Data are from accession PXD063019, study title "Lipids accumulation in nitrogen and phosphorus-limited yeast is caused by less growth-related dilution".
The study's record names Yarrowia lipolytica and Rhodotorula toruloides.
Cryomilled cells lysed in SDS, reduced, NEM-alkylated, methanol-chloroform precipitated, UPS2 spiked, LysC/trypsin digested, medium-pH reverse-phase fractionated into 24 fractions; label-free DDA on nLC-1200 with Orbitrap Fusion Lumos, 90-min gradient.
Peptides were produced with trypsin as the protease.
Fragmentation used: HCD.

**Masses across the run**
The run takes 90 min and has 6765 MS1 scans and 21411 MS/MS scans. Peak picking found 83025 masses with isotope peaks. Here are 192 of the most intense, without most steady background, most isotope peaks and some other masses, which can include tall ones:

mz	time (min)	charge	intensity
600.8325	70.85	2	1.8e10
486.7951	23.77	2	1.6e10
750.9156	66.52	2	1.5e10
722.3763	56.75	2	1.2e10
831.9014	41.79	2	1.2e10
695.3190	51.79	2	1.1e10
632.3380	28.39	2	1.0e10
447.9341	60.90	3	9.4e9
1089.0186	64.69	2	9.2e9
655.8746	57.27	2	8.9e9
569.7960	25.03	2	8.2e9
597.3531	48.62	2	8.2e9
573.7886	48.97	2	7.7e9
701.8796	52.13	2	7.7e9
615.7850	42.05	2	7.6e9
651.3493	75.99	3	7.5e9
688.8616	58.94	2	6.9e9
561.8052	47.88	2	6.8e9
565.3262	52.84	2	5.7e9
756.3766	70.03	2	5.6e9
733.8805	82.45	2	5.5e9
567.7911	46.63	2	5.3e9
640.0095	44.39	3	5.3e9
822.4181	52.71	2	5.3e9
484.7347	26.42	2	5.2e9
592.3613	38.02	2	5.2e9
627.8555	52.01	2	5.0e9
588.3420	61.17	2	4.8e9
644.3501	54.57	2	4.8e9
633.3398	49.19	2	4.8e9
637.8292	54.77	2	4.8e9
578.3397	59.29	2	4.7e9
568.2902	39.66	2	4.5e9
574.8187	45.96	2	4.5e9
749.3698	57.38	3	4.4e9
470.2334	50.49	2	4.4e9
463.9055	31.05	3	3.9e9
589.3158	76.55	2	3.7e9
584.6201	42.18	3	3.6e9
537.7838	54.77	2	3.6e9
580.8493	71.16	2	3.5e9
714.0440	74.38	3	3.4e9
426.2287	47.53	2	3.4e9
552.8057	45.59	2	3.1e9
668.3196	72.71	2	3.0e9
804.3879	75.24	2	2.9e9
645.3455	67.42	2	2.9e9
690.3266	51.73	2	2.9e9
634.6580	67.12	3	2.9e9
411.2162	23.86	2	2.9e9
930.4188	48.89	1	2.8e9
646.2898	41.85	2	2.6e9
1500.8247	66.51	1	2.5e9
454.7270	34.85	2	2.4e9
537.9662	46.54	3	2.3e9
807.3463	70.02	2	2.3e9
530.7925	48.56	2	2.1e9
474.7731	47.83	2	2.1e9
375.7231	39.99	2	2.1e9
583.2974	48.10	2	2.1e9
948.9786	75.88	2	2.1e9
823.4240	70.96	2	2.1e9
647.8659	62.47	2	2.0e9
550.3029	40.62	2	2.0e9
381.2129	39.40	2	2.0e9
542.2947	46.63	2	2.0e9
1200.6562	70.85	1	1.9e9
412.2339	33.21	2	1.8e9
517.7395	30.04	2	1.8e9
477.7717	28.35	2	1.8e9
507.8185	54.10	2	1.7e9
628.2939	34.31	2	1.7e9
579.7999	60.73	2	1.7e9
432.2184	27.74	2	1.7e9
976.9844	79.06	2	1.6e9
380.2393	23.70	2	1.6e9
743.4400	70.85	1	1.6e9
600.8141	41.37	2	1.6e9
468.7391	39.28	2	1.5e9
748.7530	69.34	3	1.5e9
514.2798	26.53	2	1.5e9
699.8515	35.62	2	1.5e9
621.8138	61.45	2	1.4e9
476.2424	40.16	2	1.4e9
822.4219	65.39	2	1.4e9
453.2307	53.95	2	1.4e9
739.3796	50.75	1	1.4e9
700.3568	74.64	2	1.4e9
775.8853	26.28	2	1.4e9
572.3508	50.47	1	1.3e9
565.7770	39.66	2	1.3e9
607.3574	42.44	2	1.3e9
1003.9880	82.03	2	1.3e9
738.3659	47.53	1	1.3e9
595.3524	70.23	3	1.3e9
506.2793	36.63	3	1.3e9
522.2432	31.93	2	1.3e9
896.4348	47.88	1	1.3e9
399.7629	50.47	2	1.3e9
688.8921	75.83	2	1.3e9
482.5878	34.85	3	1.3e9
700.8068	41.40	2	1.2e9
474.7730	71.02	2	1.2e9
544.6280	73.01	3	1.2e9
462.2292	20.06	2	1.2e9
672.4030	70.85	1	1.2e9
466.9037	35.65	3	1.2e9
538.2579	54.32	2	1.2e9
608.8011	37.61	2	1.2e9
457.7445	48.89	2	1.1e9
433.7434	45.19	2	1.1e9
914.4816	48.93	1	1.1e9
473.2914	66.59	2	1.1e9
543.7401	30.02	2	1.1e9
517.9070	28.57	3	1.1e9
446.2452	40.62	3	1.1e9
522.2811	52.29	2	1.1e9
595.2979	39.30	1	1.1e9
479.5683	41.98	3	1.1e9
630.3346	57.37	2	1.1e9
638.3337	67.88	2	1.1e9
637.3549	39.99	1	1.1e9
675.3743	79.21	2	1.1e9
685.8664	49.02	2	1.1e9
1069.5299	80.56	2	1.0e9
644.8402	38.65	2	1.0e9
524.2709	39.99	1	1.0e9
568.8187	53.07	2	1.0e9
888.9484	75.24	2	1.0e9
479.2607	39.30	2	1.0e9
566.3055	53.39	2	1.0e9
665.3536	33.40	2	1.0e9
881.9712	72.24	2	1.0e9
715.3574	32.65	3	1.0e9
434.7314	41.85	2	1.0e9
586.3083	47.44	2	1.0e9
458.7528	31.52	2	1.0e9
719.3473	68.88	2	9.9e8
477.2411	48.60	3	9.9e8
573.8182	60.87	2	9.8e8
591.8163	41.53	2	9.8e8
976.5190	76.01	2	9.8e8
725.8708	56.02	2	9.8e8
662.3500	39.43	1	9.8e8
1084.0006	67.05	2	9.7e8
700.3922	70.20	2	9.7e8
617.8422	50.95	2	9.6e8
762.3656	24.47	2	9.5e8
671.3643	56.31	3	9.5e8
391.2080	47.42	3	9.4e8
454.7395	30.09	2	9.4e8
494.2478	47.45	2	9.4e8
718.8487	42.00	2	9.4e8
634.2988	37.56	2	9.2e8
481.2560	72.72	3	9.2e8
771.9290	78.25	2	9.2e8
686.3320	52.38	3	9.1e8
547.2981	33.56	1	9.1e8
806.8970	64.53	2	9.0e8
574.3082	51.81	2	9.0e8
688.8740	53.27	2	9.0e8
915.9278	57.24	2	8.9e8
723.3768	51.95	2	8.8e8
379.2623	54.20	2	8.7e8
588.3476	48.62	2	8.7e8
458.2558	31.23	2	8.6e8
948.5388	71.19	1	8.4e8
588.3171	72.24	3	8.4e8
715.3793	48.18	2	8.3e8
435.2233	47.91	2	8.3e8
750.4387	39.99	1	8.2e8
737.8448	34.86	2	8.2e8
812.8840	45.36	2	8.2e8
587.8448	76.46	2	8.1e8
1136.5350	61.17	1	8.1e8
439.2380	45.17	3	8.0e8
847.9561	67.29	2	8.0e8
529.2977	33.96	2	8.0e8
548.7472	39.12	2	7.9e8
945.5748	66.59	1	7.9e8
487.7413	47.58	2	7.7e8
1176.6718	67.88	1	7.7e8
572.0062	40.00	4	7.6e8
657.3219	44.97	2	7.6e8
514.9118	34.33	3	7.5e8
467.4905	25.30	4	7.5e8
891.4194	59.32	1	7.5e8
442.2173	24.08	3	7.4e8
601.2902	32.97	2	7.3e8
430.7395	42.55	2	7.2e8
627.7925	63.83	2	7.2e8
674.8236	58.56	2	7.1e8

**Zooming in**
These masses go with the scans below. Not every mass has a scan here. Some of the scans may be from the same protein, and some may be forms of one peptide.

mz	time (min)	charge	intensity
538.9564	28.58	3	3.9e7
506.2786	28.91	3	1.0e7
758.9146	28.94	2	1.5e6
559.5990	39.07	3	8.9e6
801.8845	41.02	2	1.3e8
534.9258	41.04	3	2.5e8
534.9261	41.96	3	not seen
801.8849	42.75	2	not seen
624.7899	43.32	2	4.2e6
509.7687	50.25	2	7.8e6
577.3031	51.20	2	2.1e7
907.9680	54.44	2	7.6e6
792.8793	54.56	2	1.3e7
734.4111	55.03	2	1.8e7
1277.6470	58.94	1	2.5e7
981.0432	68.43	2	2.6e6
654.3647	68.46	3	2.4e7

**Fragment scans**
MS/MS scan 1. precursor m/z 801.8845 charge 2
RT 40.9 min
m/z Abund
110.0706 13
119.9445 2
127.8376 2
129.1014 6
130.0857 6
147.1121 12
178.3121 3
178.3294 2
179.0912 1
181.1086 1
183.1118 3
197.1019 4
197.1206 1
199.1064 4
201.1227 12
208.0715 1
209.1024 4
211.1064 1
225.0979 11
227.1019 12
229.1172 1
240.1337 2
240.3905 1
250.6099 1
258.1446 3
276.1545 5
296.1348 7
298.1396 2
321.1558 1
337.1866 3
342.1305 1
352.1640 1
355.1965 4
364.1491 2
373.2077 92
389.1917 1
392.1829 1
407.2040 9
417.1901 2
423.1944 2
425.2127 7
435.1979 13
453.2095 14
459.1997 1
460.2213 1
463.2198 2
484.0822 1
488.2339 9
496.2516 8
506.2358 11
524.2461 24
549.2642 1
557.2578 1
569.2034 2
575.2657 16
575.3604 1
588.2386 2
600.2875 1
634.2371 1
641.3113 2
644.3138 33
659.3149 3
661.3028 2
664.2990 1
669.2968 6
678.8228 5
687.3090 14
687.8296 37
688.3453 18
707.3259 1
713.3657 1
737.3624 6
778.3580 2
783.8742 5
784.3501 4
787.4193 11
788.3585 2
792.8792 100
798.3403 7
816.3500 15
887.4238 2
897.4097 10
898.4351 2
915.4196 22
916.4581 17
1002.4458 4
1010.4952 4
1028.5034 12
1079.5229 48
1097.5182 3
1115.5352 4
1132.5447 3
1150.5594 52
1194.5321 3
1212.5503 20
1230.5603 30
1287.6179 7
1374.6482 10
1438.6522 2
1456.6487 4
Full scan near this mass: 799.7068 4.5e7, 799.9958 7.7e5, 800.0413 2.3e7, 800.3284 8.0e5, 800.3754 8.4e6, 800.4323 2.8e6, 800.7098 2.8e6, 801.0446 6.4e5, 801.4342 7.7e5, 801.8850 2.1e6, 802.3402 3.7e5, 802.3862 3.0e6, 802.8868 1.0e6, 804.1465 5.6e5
Sequence: EVSHAYEVLSDPEK (confident)
Source protein: BY PROTMAP: gi|472586413|gb|EMS23941.1| DnaJ family protein [Rhodosporidium toruloides NP11] gi|647397499|emb|CDR40547.1| RHTO0S05e04764g1_1 [Rhodosporidium toruloides] (FGENESH: predicted gene_6.345, A0A0K3CG62)
Ions assigned: p-H2O++ = 792.88 | y3 = 373.21 | y10 = 1150.56 | y9 = 1079.52 | y12++ = 687.83 | y11++ = 644.31 | b11 = 1230.56 | b5 = 524.25 | b8 = 915.42 | b11-H2O = 1212.55 | y6 = 688.35 | y8 = 916.46 | y5 = 575.27 | b7 = 816.35 | b6 = 687.31 | b4 = 453.21 | b4-H2O = 435.20 | H immonium = 110.07 | a2 = 201.12 | b9 = 1028.50 | internal PE = 227.10 | y1 = 147.11 | b5-H2O = 506.24 | y7 = 787.42 | internal SH = 225.10 | b8-H2O = 897.41 | y12 = 1374.65 | y4 = 488.23 | a5 = 496.25 | a4 = 425.21 | internal SHA = 296.13 | y11 = 1287.62 | b7-H2O = 798.34 | y13++ = 737.36 | y1-H2O = 129.10 | b6-H2O = 669.30 | y1-NH3 = 130.09 | y12-H2O++ = 678.82 | y2 = 276.15 | b9-H2O = 1010.50 | internal SH-CO = 197.10 | y3-H2O = 355.20 | b13 = 1456.65 | internal HA = 209.10 | b10 = 1115.54 | internal PE-CO = 199.11 | b10-H2O = 1097.52 | y2-H2O = 258.14 | a6 = 659.31 | y10-H2O = 1132.54 | b3-H2O = 298.14 | a8 = 887.42 | a7 = 788.36 | b13-H2O = 1438.65 | internal AYE = 364.15 | internal AYEV = 463.22 | b2 = 229.12 | internal DPE = 342.13 | y5-H2O = 557.26 | internal YEV = 392.18 | b2-H2O = 211.11 | internal HA-CO = 181.11 | internal SHAY = 459.20 | b10-H2O++ = 549.26

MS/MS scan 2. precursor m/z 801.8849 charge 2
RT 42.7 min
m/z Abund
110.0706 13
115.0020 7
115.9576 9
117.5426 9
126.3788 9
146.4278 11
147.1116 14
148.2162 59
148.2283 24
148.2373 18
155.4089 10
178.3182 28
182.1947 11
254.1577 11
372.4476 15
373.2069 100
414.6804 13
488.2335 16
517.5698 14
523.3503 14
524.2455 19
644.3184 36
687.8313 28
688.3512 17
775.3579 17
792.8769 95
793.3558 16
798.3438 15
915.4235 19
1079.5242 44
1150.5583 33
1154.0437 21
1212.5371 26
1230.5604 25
Same precursor as scan 1, but 2 min later. Recurring here: scan 1's y1, y3, y4, y6, y9, y10, y11++ and y12++.
Sequence: EVSHAYEVLSDPEK (confident)
Source protein: BY PROTMAP: gi|472586413|gb|EMS23941.1| DnaJ family protein [Rhodosporidium toruloides NP11] gi|647397499|emb|CDR40547.1| RHTO0S05e04764g1_1 [Rhodosporidium toruloides] (FGENESH: predicted gene_6.345, A0A0K3CG62)
Ions assigned: y3 = 373.21 | p-H2O++ = 792.88 | y9 = 1079.52 | y11++ = 644.32 | y10 = 1150.56 | y12++ = 687.83 | b11-H2O = 1212.54 | b11 = 1230.56 | b5 = 524.25 | b8 = 915.42 | y6 = 688.35 | y4 = 488.23 | b7-H2O = 798.34 | y1 = 147.11 | H immonium = 110.07

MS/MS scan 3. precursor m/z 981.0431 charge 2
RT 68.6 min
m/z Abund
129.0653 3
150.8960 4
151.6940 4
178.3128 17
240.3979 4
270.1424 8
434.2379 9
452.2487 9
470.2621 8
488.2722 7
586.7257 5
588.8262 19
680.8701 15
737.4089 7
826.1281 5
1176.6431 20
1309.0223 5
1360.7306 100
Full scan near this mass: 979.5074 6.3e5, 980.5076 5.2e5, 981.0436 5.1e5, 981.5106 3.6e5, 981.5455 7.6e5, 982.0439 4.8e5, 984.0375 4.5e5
Sequence: LSSLSLPSPPNLTHTIQR (tentative)
Source protein: t-SNARE coiled-coil homology domain-containing protein (FGENESH: predicted gene_10.247, A0A0K3CIQ7), if the peptide is right
Ions assigned: y12 = 1360.73 | y10 = 1176.64 | y10++ = 588.83 | y12++ = 680.87 | b3-H2O = 270.14 | b5-H2O = 470.26 | b5 = 488.27 | y13++ = 737.41

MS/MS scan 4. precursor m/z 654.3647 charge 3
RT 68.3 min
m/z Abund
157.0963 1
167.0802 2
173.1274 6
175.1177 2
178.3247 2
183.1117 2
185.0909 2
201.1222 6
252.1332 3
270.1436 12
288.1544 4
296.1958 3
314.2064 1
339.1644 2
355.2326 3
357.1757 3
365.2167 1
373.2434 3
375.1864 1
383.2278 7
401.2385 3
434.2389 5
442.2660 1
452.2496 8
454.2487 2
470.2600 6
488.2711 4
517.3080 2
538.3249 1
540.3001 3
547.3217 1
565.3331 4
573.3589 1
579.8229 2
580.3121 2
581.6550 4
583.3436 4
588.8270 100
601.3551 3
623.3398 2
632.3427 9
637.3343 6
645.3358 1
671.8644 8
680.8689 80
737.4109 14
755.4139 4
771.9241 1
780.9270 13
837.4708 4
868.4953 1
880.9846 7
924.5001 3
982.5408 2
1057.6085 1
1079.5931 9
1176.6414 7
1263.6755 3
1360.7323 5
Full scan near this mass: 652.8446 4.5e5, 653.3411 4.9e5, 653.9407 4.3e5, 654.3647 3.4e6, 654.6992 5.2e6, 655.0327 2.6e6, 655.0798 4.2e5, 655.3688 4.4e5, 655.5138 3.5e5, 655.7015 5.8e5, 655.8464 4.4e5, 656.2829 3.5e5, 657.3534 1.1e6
Sequence: LSSLSLPSPPNLTHTIQR (confident)
Source protein: t-SNARE coiled-coil homology domain-containing protein (FGENESH: predicted gene_10.247, A0A0K3CIQ7)
Ions assigned: y10++ = 588.83 | y12++ = 680.87 | y13++ = 737.41 | y14++ = 780.93 | b3-H2O = 270.14 | y11++ = 632.34 | y9 = 1079.59 | y12-H2O++ = 671.86 | y10 = 1176.64 | y16++ = 880.98 | b4-H2O = 383.23 | b5-H2O = 470.26 | a2 = 173.13 | y5-NH3 = 637.33 | b2 = 201.12 | y12 = 1360.73 | y15++ = 837.47 | b6-H2O = 583.34 | b3 = 288.15 | b5 = 488.27 | y6 = 755.41 | y9++ = 540.30 | internal LSL-H2O = 296.20 | y11 = 1263.68 | b4 = 401.24 | y17++ = 924.50 | a4 = 373.24 | b6 = 601.36 | internal PS = 185.09 | y11-H2O++ = 623.34 | y10-NH3++ = 580.31 | y10-H2O++ = 579.82 | y8 = 982.54 | b2-H2O = 183.11 | internal PS-H2O = 167.08 | y4 = 517.31 | y1 = 175.12 | y14-H2O++ = 771.92 | internal LSL = 314.21 | internal SSLS = 375.19 | a6 = 573.36 | y7 = 868.50 | internal PS-CO = 157.10

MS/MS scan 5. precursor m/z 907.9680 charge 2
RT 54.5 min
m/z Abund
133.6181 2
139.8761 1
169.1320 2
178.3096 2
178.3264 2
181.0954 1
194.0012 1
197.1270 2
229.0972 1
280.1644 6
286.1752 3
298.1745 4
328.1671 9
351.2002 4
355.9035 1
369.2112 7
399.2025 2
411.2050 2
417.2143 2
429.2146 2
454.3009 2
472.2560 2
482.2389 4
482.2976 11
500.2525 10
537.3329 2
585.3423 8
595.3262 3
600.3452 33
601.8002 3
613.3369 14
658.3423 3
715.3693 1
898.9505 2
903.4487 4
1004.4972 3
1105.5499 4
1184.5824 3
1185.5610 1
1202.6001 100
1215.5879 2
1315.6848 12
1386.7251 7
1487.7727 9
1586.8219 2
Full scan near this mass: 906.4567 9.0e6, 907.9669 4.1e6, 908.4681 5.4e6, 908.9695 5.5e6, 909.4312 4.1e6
Sequence: MPVTALPTTSTDPQTVR (confident)
Source protein: Uncharacterized protein (FGENESH: predicted gene_1.606, A0A0K3C8C4)
Ions assigned: y11 = 1202.60 | y5 = 600.35 | b6 = 613.34 | y12 = 1315.68 | internal PVTAL = 482.30 | b5 = 500.25 | b3 = 328.17 | y14 = 1487.77 | a6 = 585.34 | internal PVTA = 369.21 | y13 = 1386.73 | internal PVT-H2O = 280.16 | y8 = 903.45 | b5-H2O = 482.24 | y10 = 1105.55 | internal PVT = 298.17 | b6-H2O = 595.33 | y12++ = 658.34 | y9 = 1004.50 | internal TAL = 286.18 | y11-H2O = 1184.58 | y11++ = 601.80 | b4 = 429.21 | b12 = 1215.59 | b4-H2O = 411.21 | internal PV-CO = 169.13 | y15 = 1586.82 | internal PV = 197.13 | p-H2O++ = 898.95 | a5 = 472.26 | y6 = 715.37 | y11-NH3 = 1185.56 | b2 = 229.10

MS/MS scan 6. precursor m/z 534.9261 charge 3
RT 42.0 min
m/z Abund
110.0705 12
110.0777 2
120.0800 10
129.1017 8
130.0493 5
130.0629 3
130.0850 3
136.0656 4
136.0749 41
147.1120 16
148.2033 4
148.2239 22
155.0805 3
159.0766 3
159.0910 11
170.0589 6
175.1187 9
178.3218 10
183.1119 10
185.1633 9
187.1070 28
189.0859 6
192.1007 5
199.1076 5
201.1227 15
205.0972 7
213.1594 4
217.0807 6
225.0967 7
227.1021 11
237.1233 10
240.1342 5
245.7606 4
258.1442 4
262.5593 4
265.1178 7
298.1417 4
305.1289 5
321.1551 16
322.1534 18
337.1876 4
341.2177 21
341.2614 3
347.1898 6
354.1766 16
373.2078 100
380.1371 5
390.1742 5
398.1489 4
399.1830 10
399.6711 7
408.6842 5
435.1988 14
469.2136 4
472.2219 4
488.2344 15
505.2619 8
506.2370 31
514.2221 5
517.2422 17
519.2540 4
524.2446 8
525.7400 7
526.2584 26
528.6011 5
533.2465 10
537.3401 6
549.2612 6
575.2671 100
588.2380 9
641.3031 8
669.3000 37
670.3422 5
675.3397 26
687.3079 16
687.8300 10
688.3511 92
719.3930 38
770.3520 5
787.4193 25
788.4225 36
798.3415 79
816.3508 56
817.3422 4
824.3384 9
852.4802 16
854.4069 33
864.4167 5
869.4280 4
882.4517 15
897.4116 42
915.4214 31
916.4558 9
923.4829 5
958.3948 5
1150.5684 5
Same neutral mass as scan 2, in a different charge state. Recurring here: scan 2's b5, b8, y1, y3, y4, y6, y10 and y12++.
Sequence: EVSHAYEVLSDPEK (confident)
Source protein: BY PROTMAP: gi|472586413|gb|EMS23941.1| DnaJ family protein [Rhodosporidium toruloides NP11] gi|647397499|emb|CDR40547.1| RHTO0S05e04764g1_1 [Rhodosporidium toruloides] (FGENESH: predicted gene_6.345, A0A0K3CG62)
Ions assigned: y3 = 373.21 | y5 = 575.27 | y6 = 688.35 | b7-H2O = 798.34 | b7 = 816.35 | b8-H2O = 897.41 | Y immonium = 136.07 | b6-H2O = 669.30 | b5-H2O = 506.24 | b8 = 915.42 | y3++ = 187.11 | y7 = 787.42 | y1 = 147.11 | b6 = 687.31 | a2 = 201.12 | y4 = 488.23 | b4-H2O = 435.20 | H immonium = 110.07 | internal PE = 227.10 | y12++ = 687.83 | y8 = 916.46 | internal VL-CO = 185.16 | y1-H2O = 129.10 | internal YEVL = 505.26 | b5 = 524.24 | b7-H2O++ = 399.67 | internal SH = 225.10 | b10-H2O++ = 549.26 | b7++ = 408.68 | y6-H2O = 670.34 | internal PE-CO = 199.11 | y10 = 1150.57 | internal VL = 213.16 | b3-H2O = 298.14 | y2-H2O = 258.14 | y1-NH3 = 130.09

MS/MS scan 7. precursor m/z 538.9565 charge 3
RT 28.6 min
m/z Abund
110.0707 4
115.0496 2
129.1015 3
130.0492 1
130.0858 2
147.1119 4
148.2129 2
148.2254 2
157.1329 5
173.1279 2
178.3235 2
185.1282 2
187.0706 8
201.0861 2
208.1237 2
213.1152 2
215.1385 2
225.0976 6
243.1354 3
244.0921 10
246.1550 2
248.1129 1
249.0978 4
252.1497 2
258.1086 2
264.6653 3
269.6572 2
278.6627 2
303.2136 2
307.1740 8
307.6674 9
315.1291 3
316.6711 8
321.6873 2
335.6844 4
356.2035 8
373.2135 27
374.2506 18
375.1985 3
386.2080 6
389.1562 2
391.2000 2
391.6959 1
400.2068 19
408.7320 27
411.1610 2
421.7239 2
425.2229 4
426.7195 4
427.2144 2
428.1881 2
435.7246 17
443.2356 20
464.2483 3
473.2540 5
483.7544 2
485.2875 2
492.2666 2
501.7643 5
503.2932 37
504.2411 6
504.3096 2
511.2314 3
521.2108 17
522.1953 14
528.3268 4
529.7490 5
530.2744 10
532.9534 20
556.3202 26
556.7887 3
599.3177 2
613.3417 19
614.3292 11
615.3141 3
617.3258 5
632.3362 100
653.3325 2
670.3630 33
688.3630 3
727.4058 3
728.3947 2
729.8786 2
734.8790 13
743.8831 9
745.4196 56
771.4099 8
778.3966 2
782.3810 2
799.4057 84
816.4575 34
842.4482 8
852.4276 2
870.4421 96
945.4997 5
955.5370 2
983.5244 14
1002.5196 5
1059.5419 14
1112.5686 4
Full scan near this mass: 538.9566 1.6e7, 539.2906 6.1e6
Sequence: RAQSLGGEALEEARK (confident)
Source protein: Proteophosphoglycan ppg4 (FGENESH: predicted gene_1.741, A0A0K3C8R8)
Ions assigned: y5 = 632.34 | b9 = 870.44 | b8 = 799.41 | y6 = 745.42 | y4 = 503.29 | y7 = 816.46 | b7 = 670.36 | y7++ = 408.73 | y6++ = 373.21 | b5 = 556.32 | p-H2O+++ = 532.95 | b4 = 443.24 | b6 = 613.34 | b8++ = 400.21 | y3 = 374.25 | b9++ = 435.72 | y10 = 1059.54 | b10 = 983.52 | b14++ = 734.88 | y5-H2O = 614.33 | internal GGE = 244.09 | y10++ = 530.27 | y5-H2O++ = 307.67 | y5++ = 316.67 | b6++ = 307.17 | b3 = 356.20 | a9 = 842.45 | internal GE = 187.07 | a8 = 771.41 | y9 = 1002.52 | internal AL-CO = 157.13 | y9++ = 501.76 | y8 = 945.50 | y8++ = 473.25 | b7++ = 335.68 | a5 = 528.33 | b4-H2O = 425.22 | b11 = 1112.57 | y1 = 147.11 | b9-H2O++ = 426.72 | b11++ = 556.79 | y8-H2O++ = 464.25 | y1-H2O = 129.10 | y5-NH3 = 615.31 | internal LE = 243.14 | internal GGEA = 315.13 | y6-H2O = 727.41 | b5++ = 278.66 | internal LE-CO = 215.14 | b9-NH3++ = 427.21 | internal AL = 185.13 | y4++ = 252.15 | a10 = 955.54 | internal EA = 201.09 | b8-NH3 = 782.38 | b8-H2O++ = 391.20 | y2 = 303.21 | b9-H2O = 852.43 | b10-NH3++ = 483.75 | internal GEA = 258.11 | y1-NH3 = 130.09 | b5-H2O++ = 269.66 | y6-NH3 = 728.39 | b7-NH3 = 653.33 | internal GG = 115.05 | y14++ = 729.88 | b4-H2O++ = 213.12 | y4-H2O = 485.29 | b10++ = 492.27 | b8-NH3++ = 391.70

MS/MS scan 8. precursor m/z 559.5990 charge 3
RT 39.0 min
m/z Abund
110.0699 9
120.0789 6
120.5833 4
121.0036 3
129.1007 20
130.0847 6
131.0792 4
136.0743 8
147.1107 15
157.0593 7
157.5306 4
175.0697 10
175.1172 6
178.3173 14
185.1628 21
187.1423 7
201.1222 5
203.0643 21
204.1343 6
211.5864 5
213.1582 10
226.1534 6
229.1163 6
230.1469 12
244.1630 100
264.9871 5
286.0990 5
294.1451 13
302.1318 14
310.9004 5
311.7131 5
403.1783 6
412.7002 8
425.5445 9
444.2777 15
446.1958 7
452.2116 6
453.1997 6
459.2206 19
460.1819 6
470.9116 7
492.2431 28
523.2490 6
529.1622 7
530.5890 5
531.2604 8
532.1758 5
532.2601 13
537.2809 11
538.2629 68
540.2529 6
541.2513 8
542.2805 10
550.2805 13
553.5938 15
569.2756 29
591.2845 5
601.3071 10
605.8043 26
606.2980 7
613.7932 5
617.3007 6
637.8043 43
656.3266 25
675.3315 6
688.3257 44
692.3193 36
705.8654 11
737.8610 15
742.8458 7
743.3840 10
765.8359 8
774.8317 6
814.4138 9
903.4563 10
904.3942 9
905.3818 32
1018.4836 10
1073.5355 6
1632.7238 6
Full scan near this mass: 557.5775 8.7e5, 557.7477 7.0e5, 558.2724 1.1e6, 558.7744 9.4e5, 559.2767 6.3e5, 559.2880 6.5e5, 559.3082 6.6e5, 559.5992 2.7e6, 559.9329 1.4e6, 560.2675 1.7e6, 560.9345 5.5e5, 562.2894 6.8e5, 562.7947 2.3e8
Sequence: SDVTHGARPWFEM[+15.9949]K (confident)
Source protein: BY PROTMAP: gi|472584259|gb|EMS21865.1| arylalkylamine N-acetyltransferase [Rhodosporidium toruloides NP11] gi|647394415|emb|CDR35644.1| RHTO0S01e03950g1_1 [Rhodosporidium toruloides] (FGENESH: predicted gene_10.183, A0A0K3CM13)
Ions assigned: p-CH4SO+++ = 538.26 | y11++ = 688.33 | y10++ = 637.80 | b12++ = 692.32 | y9++ = 569.28 | y12+++ = 492.24 | y10-CH4SO++ = 605.80 | y11-CH4SO++ = 656.33 | b2 = 203.06 | y1-H2O = 129.10 | y11+++ = 459.22 | p-H2O+++ = 553.59 | y1 = 147.11 | y12++ = 737.86 | b3 = 302.13 | y2 = 294.15 | y2-CH4SO = 230.15 | y12-CH4SO++ = 705.87 | a2 = 175.07 | H immonium = 110.07 | b8++ = 412.70 | b13++ = 765.84 | y9-CH4SO = 1073.54 | F immonium = 120.08 | y1-NH3 = 130.08 | b4 = 403.18

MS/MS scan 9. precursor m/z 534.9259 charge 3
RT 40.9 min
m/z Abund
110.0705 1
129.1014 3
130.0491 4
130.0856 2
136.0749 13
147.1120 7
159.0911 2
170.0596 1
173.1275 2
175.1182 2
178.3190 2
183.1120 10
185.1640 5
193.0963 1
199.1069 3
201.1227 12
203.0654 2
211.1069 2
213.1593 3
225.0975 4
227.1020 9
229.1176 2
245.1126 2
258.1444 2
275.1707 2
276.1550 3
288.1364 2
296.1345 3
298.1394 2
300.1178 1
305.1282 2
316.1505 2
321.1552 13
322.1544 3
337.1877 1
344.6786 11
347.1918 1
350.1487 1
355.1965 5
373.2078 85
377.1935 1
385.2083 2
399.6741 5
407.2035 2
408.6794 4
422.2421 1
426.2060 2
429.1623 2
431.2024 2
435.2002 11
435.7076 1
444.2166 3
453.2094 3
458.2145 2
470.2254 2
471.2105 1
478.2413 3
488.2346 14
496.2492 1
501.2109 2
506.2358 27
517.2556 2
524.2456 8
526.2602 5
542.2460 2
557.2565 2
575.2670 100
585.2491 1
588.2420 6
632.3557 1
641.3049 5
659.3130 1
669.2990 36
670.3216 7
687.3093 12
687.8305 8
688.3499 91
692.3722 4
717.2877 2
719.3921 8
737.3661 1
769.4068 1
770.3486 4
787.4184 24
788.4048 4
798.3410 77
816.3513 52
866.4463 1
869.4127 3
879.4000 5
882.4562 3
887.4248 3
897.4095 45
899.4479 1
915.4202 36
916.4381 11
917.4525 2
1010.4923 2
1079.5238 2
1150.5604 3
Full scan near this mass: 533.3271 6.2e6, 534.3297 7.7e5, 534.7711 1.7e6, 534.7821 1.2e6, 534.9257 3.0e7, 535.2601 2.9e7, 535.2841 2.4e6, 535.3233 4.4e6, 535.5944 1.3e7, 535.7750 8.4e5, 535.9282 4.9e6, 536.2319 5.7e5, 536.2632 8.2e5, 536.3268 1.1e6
Same precursor as scan 6. Shared peaks include that scan's y1, y3, y4, y5, y6, y7, y10 and y12++.
Sequence: EVSHAYEVLSDPEK (confident)
Source protein: BY PROTMAP: gi|472586413|gb|EMS23941.1| DnaJ family protein [Rhodosporidium toruloides NP11] gi|647397499|emb|CDR40547.1| RHTO0S05e04764g1_1 [Rhodosporidium toruloides] (FGENESH: predicted gene_6.345, A0A0K3CG62)
Ions assigned: y5 = 575.27 | y6 = 688.35 | y3 = 373.21 | b7-H2O = 798.34 | b7 = 816.35 | b8-H2O = 897.41 | b6-H2O = 669.30 | b8 = 915.42 | b5-H2O = 506.24 | y7 = 787.42 | y4 = 488.23 | Y immonium = 136.07 | b6 = 687.31 | a2 = 201.12 | y6++ = 344.68 | b4-H2O = 435.20 | internal PE = 227.10 | y12++ = 687.83 | b5 = 524.25 | y1 = 147.11 | b7-H2O++ = 399.67 | y3-H2O = 355.20 | internal VL-CO = 185.16 | internal SH = 225.10 | b7++ = 408.68 | y2 = 276.16 | internal SHA = 296.13 | a8 = 887.42 | b4 = 453.21 | internal PE-CO = 199.11 | internal VL = 213.16 | y1-H2O = 129.10 | y10 = 1150.56 | b3-H2O = 298.14 | b8++ = 458.21 | y5-H2O = 557.26 | b2 = 229.12 | y9 = 1079.52 | y2-H2O = 258.14 | b2-H2O = 211.11 | internal HAYE = 501.21 | y1-NH3 = 130.09 | internal SDPE = 429.16 | b3 = 316.15 | y5++ = 288.14 | y7-H2O++ = 385.21 | internal SD = 203.07 | y4-H2O = 470.23 | b9-H2O = 1010.49 | a6 = 659.31 | H immonium = 110.07 | y7-H2O = 769.41 | a5 = 496.25 | y4-NH3 = 471.21 | y13++ = 737.37 | internal SDP = 300.12

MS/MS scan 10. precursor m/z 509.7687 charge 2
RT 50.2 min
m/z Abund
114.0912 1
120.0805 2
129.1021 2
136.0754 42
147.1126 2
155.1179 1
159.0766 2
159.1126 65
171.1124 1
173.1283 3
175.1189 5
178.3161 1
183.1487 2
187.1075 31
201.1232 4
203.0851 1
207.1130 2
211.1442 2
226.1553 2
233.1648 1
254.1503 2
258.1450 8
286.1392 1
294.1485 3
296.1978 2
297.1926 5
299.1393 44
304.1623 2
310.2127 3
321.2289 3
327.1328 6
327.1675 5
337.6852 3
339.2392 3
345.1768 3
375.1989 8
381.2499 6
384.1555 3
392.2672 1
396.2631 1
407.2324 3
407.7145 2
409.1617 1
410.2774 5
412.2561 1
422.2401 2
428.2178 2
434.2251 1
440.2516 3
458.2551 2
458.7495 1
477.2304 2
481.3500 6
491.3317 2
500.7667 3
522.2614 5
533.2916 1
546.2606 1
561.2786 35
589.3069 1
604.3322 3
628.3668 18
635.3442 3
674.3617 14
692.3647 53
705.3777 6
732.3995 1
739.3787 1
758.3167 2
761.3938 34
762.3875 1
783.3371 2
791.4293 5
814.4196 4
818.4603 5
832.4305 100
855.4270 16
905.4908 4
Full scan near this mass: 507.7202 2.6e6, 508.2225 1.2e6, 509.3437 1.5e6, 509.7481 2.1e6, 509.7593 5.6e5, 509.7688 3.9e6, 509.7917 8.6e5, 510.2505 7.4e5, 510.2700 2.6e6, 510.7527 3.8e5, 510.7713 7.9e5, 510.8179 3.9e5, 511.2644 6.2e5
Sequence: SVASIWAER (confident)
Source protein: Alpha-aminoadipate reductase (Rt10032_c12g4814, A0A511KK85)
Ions assigned: y7 = 832.43 | a2 = 159.11 | y4 = 561.28 | y6 = 761.39 | b2 = 187.11 | y5 = 674.36 | y3 = 375.20 | b3 = 258.15 | b4-H2O = 327.17 | y1 = 175.12 | y7-H2O = 814.42 | internal SI = 201.12 | b4 = 345.18 | b5-H2O = 440.25 | y5++ = 337.69 | p-H2O++ = 500.77 | internal SI-CO = 173.13 | y7-H2O++ = 407.71 | y2 = 304.16 | internal AS = 159.08 | internal VA = 171.11
Probably mixed in: YYGLDLM[+15.9949]K, charge 2, m/z 509.75; its peaks: y1 = 147.11 | y2 = 294.15 | b2 = 327.13 | b3 = 384.16 | y3 = 407.23 | y4 = 522.26 | y5 = 635.34 | y6 = 692.36 | y7 = 855.43

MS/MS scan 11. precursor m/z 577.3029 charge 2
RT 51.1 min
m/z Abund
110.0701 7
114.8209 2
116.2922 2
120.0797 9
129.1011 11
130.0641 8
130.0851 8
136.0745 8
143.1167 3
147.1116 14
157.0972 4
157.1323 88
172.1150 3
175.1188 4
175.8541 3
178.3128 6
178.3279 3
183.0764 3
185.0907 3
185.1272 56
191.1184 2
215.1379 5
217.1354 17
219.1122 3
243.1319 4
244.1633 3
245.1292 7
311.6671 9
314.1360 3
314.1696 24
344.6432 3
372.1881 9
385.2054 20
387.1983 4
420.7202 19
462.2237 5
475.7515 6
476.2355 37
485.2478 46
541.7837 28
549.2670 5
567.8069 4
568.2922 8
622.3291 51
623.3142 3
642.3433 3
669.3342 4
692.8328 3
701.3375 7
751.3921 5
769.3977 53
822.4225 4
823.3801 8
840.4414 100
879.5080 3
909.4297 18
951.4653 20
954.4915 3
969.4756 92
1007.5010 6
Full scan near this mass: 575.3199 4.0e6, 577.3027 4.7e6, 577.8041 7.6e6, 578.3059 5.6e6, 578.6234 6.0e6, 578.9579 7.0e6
Sequence: not identified

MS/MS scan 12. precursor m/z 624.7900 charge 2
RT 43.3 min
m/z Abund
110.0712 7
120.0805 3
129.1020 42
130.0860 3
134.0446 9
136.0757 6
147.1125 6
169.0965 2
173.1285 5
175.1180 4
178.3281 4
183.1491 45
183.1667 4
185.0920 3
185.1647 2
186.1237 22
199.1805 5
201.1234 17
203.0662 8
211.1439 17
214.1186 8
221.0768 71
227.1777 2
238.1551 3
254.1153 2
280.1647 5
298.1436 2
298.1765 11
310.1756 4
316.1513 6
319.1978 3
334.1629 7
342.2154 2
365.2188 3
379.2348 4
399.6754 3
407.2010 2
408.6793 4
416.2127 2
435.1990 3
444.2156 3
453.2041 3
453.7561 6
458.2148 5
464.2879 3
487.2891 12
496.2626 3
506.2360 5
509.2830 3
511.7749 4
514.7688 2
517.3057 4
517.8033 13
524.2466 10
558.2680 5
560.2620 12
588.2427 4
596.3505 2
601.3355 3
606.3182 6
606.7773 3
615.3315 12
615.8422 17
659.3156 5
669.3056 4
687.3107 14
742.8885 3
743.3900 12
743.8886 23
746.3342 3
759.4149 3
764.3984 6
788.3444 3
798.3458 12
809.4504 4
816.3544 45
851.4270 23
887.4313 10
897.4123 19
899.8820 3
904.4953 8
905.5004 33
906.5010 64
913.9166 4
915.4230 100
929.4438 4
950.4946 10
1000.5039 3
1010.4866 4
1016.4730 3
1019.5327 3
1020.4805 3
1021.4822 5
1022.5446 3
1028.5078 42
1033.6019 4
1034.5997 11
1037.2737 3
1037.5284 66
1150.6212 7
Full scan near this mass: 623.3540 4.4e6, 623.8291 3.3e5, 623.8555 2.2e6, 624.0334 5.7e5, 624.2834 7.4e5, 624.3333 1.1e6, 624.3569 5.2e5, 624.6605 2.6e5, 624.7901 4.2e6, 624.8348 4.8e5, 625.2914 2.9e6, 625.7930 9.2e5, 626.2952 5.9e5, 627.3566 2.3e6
Relative to scan 1, the neutral mass is about 354.19 Da lighter. Recurring here: that scan's b4, b5, b6, b7, b8 and b9. Shifted by that mass: that scan's y4 to 134.04 (y1 here), y5 to 221.08 (y2 here), y6 to 334.16 (y3 here).
Sequence: EVSHAYEVLSD (confident)
Source protein: BY PROTMAP: gi|472586413|gb|EMS23941.1| DnaJ family protein [Rhodosporidium toruloides NP11] gi|647397499|emb|CDR40547.1| RHTO0S05e04764g1_1 [Rhodosporidium toruloides] (FGENESH: predicted gene_6.345, A0A0K3CG62)
Ions assigned: b8 = 915.42 | y2 = 221.08 | b7 = 816.35 | b9 = 1028.51 | b8-H2O = 897.41 | a2 = 201.12 | b6 = 687.31 | b7-H2O = 798.35 | b5 = 524.25 | a8 = 887.43 | y1 = 134.04 | y2-H2O = 203.07 | H immonium = 110.07 | y3 = 334.16 | b3 = 316.15 | Y immonium = 136.08 | b8++ = 458.21 | b10++ = 558.27 | a6 = 659.32 | b5-H2O = 506.24 | b9-H2O = 1010.49 | b6-H2O = 669.31 | b7++ = 408.68 | b4 = 453.20 | b7-H2O++ = 399.68 | b4-H2O = 435.20 | b3-H2O = 298.14

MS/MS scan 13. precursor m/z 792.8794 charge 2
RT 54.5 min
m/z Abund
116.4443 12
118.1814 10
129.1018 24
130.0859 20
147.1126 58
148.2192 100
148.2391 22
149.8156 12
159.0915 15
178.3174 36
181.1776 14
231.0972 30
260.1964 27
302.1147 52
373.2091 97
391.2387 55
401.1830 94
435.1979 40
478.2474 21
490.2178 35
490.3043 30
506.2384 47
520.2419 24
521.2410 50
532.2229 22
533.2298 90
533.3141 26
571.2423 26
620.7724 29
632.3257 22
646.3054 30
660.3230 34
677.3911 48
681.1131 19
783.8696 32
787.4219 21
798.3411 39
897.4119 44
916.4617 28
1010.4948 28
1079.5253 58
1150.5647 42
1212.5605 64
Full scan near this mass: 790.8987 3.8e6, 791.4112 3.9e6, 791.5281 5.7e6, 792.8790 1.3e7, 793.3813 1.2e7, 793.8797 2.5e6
Compared with scan 1, the neutral mass is about 18.01 Da lighter. The peaks in common include that scan's y1, y3, y7, y8, y9 and y10. Shifted by that mass: scan 1's b4 to 435.20, b5 to 506.24, b7 to 798.34, b8 to 897.41, b9 to 1010.49.
Sequence: [-18.0106]-EVSHAYEVLSDPEK (leaning)
Source protein: BY PROTMAP: gi|472586413|gb|EMS23941.1| DnaJ family protein [Rhodosporidium toruloides NP11] gi|647397499|emb|CDR40547.1| RHTO0S05e04764g1_1 [Rhodosporidium toruloides] (FGENESH: predicted gene_6.345, A0A0K3CG62), if the peptide is right
Ions assigned: y3 = 373.21 | b11 = 1212.56 | y1 = 147.11 | y9 = 1079.53 | b5 = 506.24 | b8 = 897.41 | y10 = 1150.56 | b4 = 435.20 | b7 = 798.34 | p-H2O++ = 783.87 | b12-H2O++ = 646.31 | b9 = 1010.49 | y8 = 916.46 | y1-H2O = 129.10 | y7 = 787.42 | y1-NH3 = 130.09

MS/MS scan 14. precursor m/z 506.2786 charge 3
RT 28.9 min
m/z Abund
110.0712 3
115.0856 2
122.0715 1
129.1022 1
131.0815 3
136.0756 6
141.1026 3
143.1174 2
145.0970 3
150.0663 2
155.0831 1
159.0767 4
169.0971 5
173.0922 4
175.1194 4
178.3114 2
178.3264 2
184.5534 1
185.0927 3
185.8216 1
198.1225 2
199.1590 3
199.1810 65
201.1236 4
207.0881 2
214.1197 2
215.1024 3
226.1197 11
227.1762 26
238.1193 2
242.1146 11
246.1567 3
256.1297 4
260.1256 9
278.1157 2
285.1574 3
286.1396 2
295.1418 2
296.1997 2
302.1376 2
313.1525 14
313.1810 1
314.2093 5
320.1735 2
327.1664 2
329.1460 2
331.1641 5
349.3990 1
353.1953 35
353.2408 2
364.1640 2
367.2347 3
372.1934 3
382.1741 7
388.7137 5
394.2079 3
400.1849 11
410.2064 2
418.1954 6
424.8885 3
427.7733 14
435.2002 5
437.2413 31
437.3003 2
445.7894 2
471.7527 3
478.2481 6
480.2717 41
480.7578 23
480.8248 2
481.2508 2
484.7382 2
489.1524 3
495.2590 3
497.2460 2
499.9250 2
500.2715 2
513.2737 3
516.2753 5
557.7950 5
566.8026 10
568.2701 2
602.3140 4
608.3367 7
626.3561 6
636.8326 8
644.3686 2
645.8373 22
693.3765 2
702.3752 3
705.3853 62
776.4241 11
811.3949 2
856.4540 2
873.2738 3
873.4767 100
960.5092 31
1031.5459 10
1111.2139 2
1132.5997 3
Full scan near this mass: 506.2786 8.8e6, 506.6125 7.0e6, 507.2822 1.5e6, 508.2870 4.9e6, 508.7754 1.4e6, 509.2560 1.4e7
Sequence: IISATASPAPQPHAR (confident)
Source protein: Proteophosphoglycan ppg4 (FGENESH: predicted gene_1.741, A0A0K3C8R8)
Ions assigned: y8 = 873.48 | a2 = 199.18 | y6 = 705.39 | y4 = 480.27 | y6++ = 353.20 | y8++ = 437.24 | y9 = 960.51 | b2 = 227.18 | y9++ = 480.76 | y13++ = 645.84 | internal PQ = 226.12 | y7 = 776.42 | internal SAT-H2O = 242.11 | y11++ = 566.80 | y10 = 1031.55 | internal SAT = 260.13 | y13-H2O++ = 636.83 | y5 = 608.34 | b7-H2O = 626.36 | internal PA = 169.10 | y11-H2O++ = 557.80 | y7++ = 388.71 | internal SATA = 331.16 | b3 = 314.21 | y10++ = 516.28 | internal IS = 201.12 | internal SA = 159.08 | y1 = 175.12 | internal AT = 173.09 | y12++ = 602.31 | internal ASP = 256.13 | internal SP = 185.09 | internal SA-CO = 131.08 | internal AT-CO = 145.10 | H immonium = 110.07 | y11 = 1132.60 | internal PA-CO = 141.10 | y2 = 246.16 | b4-H2O = 367.23 | y14++ = 702.38 | y9-H2O++ = 471.75 | b7 = 644.37 | b3-H2O = 296.20 | p-H2O+++ = 500.27 | y14-H2O++ = 693.38 | internal ASP-H2O = 238.12 | internal ASPA = 327.17 | y8-NH3 = 856.45 | internal AT-H2O = 155.08

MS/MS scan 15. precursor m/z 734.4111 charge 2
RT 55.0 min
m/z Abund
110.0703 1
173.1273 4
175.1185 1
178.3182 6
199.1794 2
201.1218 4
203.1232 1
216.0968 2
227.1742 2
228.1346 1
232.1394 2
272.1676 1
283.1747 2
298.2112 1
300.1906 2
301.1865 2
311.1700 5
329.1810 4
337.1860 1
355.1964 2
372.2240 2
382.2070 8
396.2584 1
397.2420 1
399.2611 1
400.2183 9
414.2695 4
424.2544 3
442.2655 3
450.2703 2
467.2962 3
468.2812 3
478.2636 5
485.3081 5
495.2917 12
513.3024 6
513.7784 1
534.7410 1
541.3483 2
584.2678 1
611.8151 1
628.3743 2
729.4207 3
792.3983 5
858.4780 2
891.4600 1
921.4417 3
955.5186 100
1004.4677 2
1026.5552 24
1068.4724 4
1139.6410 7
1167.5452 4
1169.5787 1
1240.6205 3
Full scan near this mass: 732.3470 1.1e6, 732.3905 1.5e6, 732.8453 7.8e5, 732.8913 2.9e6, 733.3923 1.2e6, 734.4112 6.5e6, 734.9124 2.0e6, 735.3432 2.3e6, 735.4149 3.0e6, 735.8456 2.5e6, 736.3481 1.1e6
Sequence: LGGTLAPETSPVIGR (confident)
Source protein: RHTO0S07e05600g1_1 (RHTO0S_07e05600g, A0A061AZE2)
Ions assigned: y9 = 955.52 | y10 = 1026.56 | b6-H2O = 495.29 | y11 = 1139.64 | b6 = 513.30 | a6 = 485.31 | b4-H2O = 311.17 | y9++ = 478.26 | b4 = 329.18 | a5 = 414.27 | b5-H2O = 424.25 | y7 = 729.42 | b5 = 442.27 | y6 = 628.37 | a4 = 301.19 | internal GGT = 216.10 | y5 = 541.35 | y2 = 232.14 | y1 = 175.12 | y10++ = 513.78 | b3 = 228.13 | internal SPVI = 397.24

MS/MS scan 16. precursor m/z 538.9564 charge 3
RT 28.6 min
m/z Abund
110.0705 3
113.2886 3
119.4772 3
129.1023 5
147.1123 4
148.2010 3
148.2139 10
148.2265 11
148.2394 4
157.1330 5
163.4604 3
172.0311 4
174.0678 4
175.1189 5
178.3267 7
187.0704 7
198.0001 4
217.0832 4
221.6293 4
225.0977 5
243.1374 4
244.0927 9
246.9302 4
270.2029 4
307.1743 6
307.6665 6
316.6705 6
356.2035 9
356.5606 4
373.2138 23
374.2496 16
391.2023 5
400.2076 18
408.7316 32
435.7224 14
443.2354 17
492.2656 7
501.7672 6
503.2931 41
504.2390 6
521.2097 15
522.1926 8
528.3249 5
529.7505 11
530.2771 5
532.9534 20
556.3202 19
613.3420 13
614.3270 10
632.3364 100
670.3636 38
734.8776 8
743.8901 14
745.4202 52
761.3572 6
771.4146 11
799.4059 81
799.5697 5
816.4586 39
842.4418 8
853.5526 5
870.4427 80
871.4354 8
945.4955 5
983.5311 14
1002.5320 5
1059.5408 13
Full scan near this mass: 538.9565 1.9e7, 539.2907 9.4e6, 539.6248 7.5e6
The same precursor as scan 7 and at about the same time. Shared peaks include that scan's y6++, y7, y7++, y8, y9, y9++, y10 and y10++.
Sequence: RAQSLGGEALEEARK (confident)
Source protein: Proteophosphoglycan ppg4 (FGENESH: predicted gene_1.741, A0A0K3C8R8)
Ions assigned: y5 = 632.34 | b8 = 799.41 | b9 = 870.44 | y6 = 745.42 | y4 = 503.29 | y7 = 816.46 | b7 = 670.36 | y7++ = 408.73 | y6++ = 373.21 | p-H2O+++ = 532.95 | b5 = 556.32 | b8++ = 400.21 | b4 = 443.24 | y3 = 374.25 | b9++ = 435.72 | b10 = 983.53 | y10 = 1059.54 | b6 = 613.34 | a8 = 771.41 | y5-H2O = 614.33 | internal GGE = 244.09 | b3 = 356.20 | a9 = 842.44 | b14++ = 734.88 | b10++ = 492.27 | internal GE = 187.07 | y9++ = 501.77 | b6++ = 307.17 | y5-H2O++ = 307.67 | y5++ = 316.67 | y1-H2O = 129.10 | y9 = 1002.53 | b8-H2O++ = 391.20 | y10++ = 530.28 | y8 = 945.50 | a5 = 528.32 | y1 = 147.11

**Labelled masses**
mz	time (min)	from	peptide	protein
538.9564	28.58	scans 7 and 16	RAQSLGGEALEEARK	Proteophosphoglycan ppg4 (A0A0K3C8R8)
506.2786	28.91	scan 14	IISATASPAPQPHAR	Proteophosphoglycan ppg4 (A0A0K3C8R8)
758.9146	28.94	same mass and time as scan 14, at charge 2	IISATASPAPQPHAR	Proteophosphoglycan ppg4 (A0A0K3C8R8)
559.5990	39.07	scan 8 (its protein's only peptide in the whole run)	SDVTHGARPWFEM[+15.9949]K	BY PROTMAP: gi|472584259|gb|EMS21865.1| arylalkylamine N-acetyltransferase [Rhodosporidium toruloides NP11] gi|647394415|emb|CDR35644.1| RHTO0S01e03950g1_1 [Rhodosporidium toruloides] (A0A0K3CM13) (rests on one peptide)
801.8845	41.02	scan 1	EVSHAYEVLSDPEK	BY PROTMAP: gi|472586413|gb|EMS23941.1| DnaJ family protein [Rhodosporidium toruloides NP11] gi|647397499|emb|CDR40547.1| RHTO0S05e04764g1_1 [Rhodosporidium toruloides] (A0A0K3CG62)
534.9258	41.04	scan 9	EVSHAYEVLSDPEK	BY PROTMAP: gi|472586413|gb|EMS23941.1| DnaJ family protein [Rhodosporidium toruloides NP11] gi|647397499|emb|CDR40547.1| RHTO0S05e04764g1_1 [Rhodosporidium toruloides] (A0A0K3CG62)
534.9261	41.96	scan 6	EVSHAYEVLSDPEK	BY PROTMAP: gi|472586413|gb|EMS23941.1| DnaJ family protein [Rhodosporidium toruloides NP11] gi|647397499|emb|CDR40547.1| RHTO0S05e04764g1_1 [Rhodosporidium toruloides] (A0A0K3CG62)
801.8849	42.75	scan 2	EVSHAYEVLSDPEK	BY PROTMAP: gi|472586413|gb|EMS23941.1| DnaJ family protein [Rhodosporidium toruloides NP11] gi|647397499|emb|CDR40547.1| RHTO0S05e04764g1_1 [Rhodosporidium toruloides] (A0A0K3CG62)
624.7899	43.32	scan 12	EVSHAYEVLSD	BY PROTMAP: gi|472586413|gb|EMS23941.1| DnaJ family protein [Rhodosporidium toruloides NP11] gi|647397499|emb|CDR40547.1| RHTO0S05e04764g1_1 [Rhodosporidium toruloides] (A0A0K3CG62)
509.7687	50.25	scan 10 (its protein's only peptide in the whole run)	SVASIWAER	Alpha-aminoadipate reductase (A0A511KK85) (rests on one peptide)
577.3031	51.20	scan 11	not assigned	-
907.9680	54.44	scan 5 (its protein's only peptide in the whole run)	MPVTALPTTSTDPQTVR	Uncharacterized protein (A0A0K3C8C4) (rests on one peptide)
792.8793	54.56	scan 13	[-18.0106]-EVSHAYEVLSDPEK (uncertain)	BY PROTMAP: gi|472586413|gb|EMS23941.1| DnaJ family protein [Rhodosporidium toruloides NP11] gi|647397499|emb|CDR40547.1| RHTO0S05e04764g1_1 [Rhodosporidium toruloides] (A0A0K3CG62), if the peptide is right
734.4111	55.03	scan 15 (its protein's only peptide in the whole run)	LGGTLAPETSPVIGR	RHTO0S07e05600g1_1 (A0A061AZE2) (rests on one peptide)
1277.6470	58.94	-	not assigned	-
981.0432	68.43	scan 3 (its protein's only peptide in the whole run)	LSSLSLPSPPNLTHTIQR (uncertain)	t-SNARE coiled-coil homology domain-containing protein (A0A0K3CIQ7), if the peptide is right (rests on one peptide)
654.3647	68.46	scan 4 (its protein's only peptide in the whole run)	LSSLSLPSPPNLTHTIQR	t-SNARE coiled-coil homology domain-containing protein (A0A0K3CIQ7) (rests on one peptide)

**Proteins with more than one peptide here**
- Scans 1, 2, 6, 9 and 12: 2 peptides of BY PROTMAP: gi|472586413|gb|EMS23941.1| DnaJ family protein [Rhodosporidium toruloides NP11] gi|647397499|emb|CDR40547.1| RHTO0S05e04764g1_1 [Rhodosporidium toruloides] (FGENESH: predicted gene_6.345, A0A0K3CG62). These scans cover residues 47-60 of its 410 residues. Scan 13 may belong here too.
- Scans 7, 14 and 16: 2 peptides of Proteophosphoglycan ppg4 (FGENESH: predicted gene_1.741, A0A0K3C8R8). These scans cover residues 62-76 and 634-648 of its 1307 residues.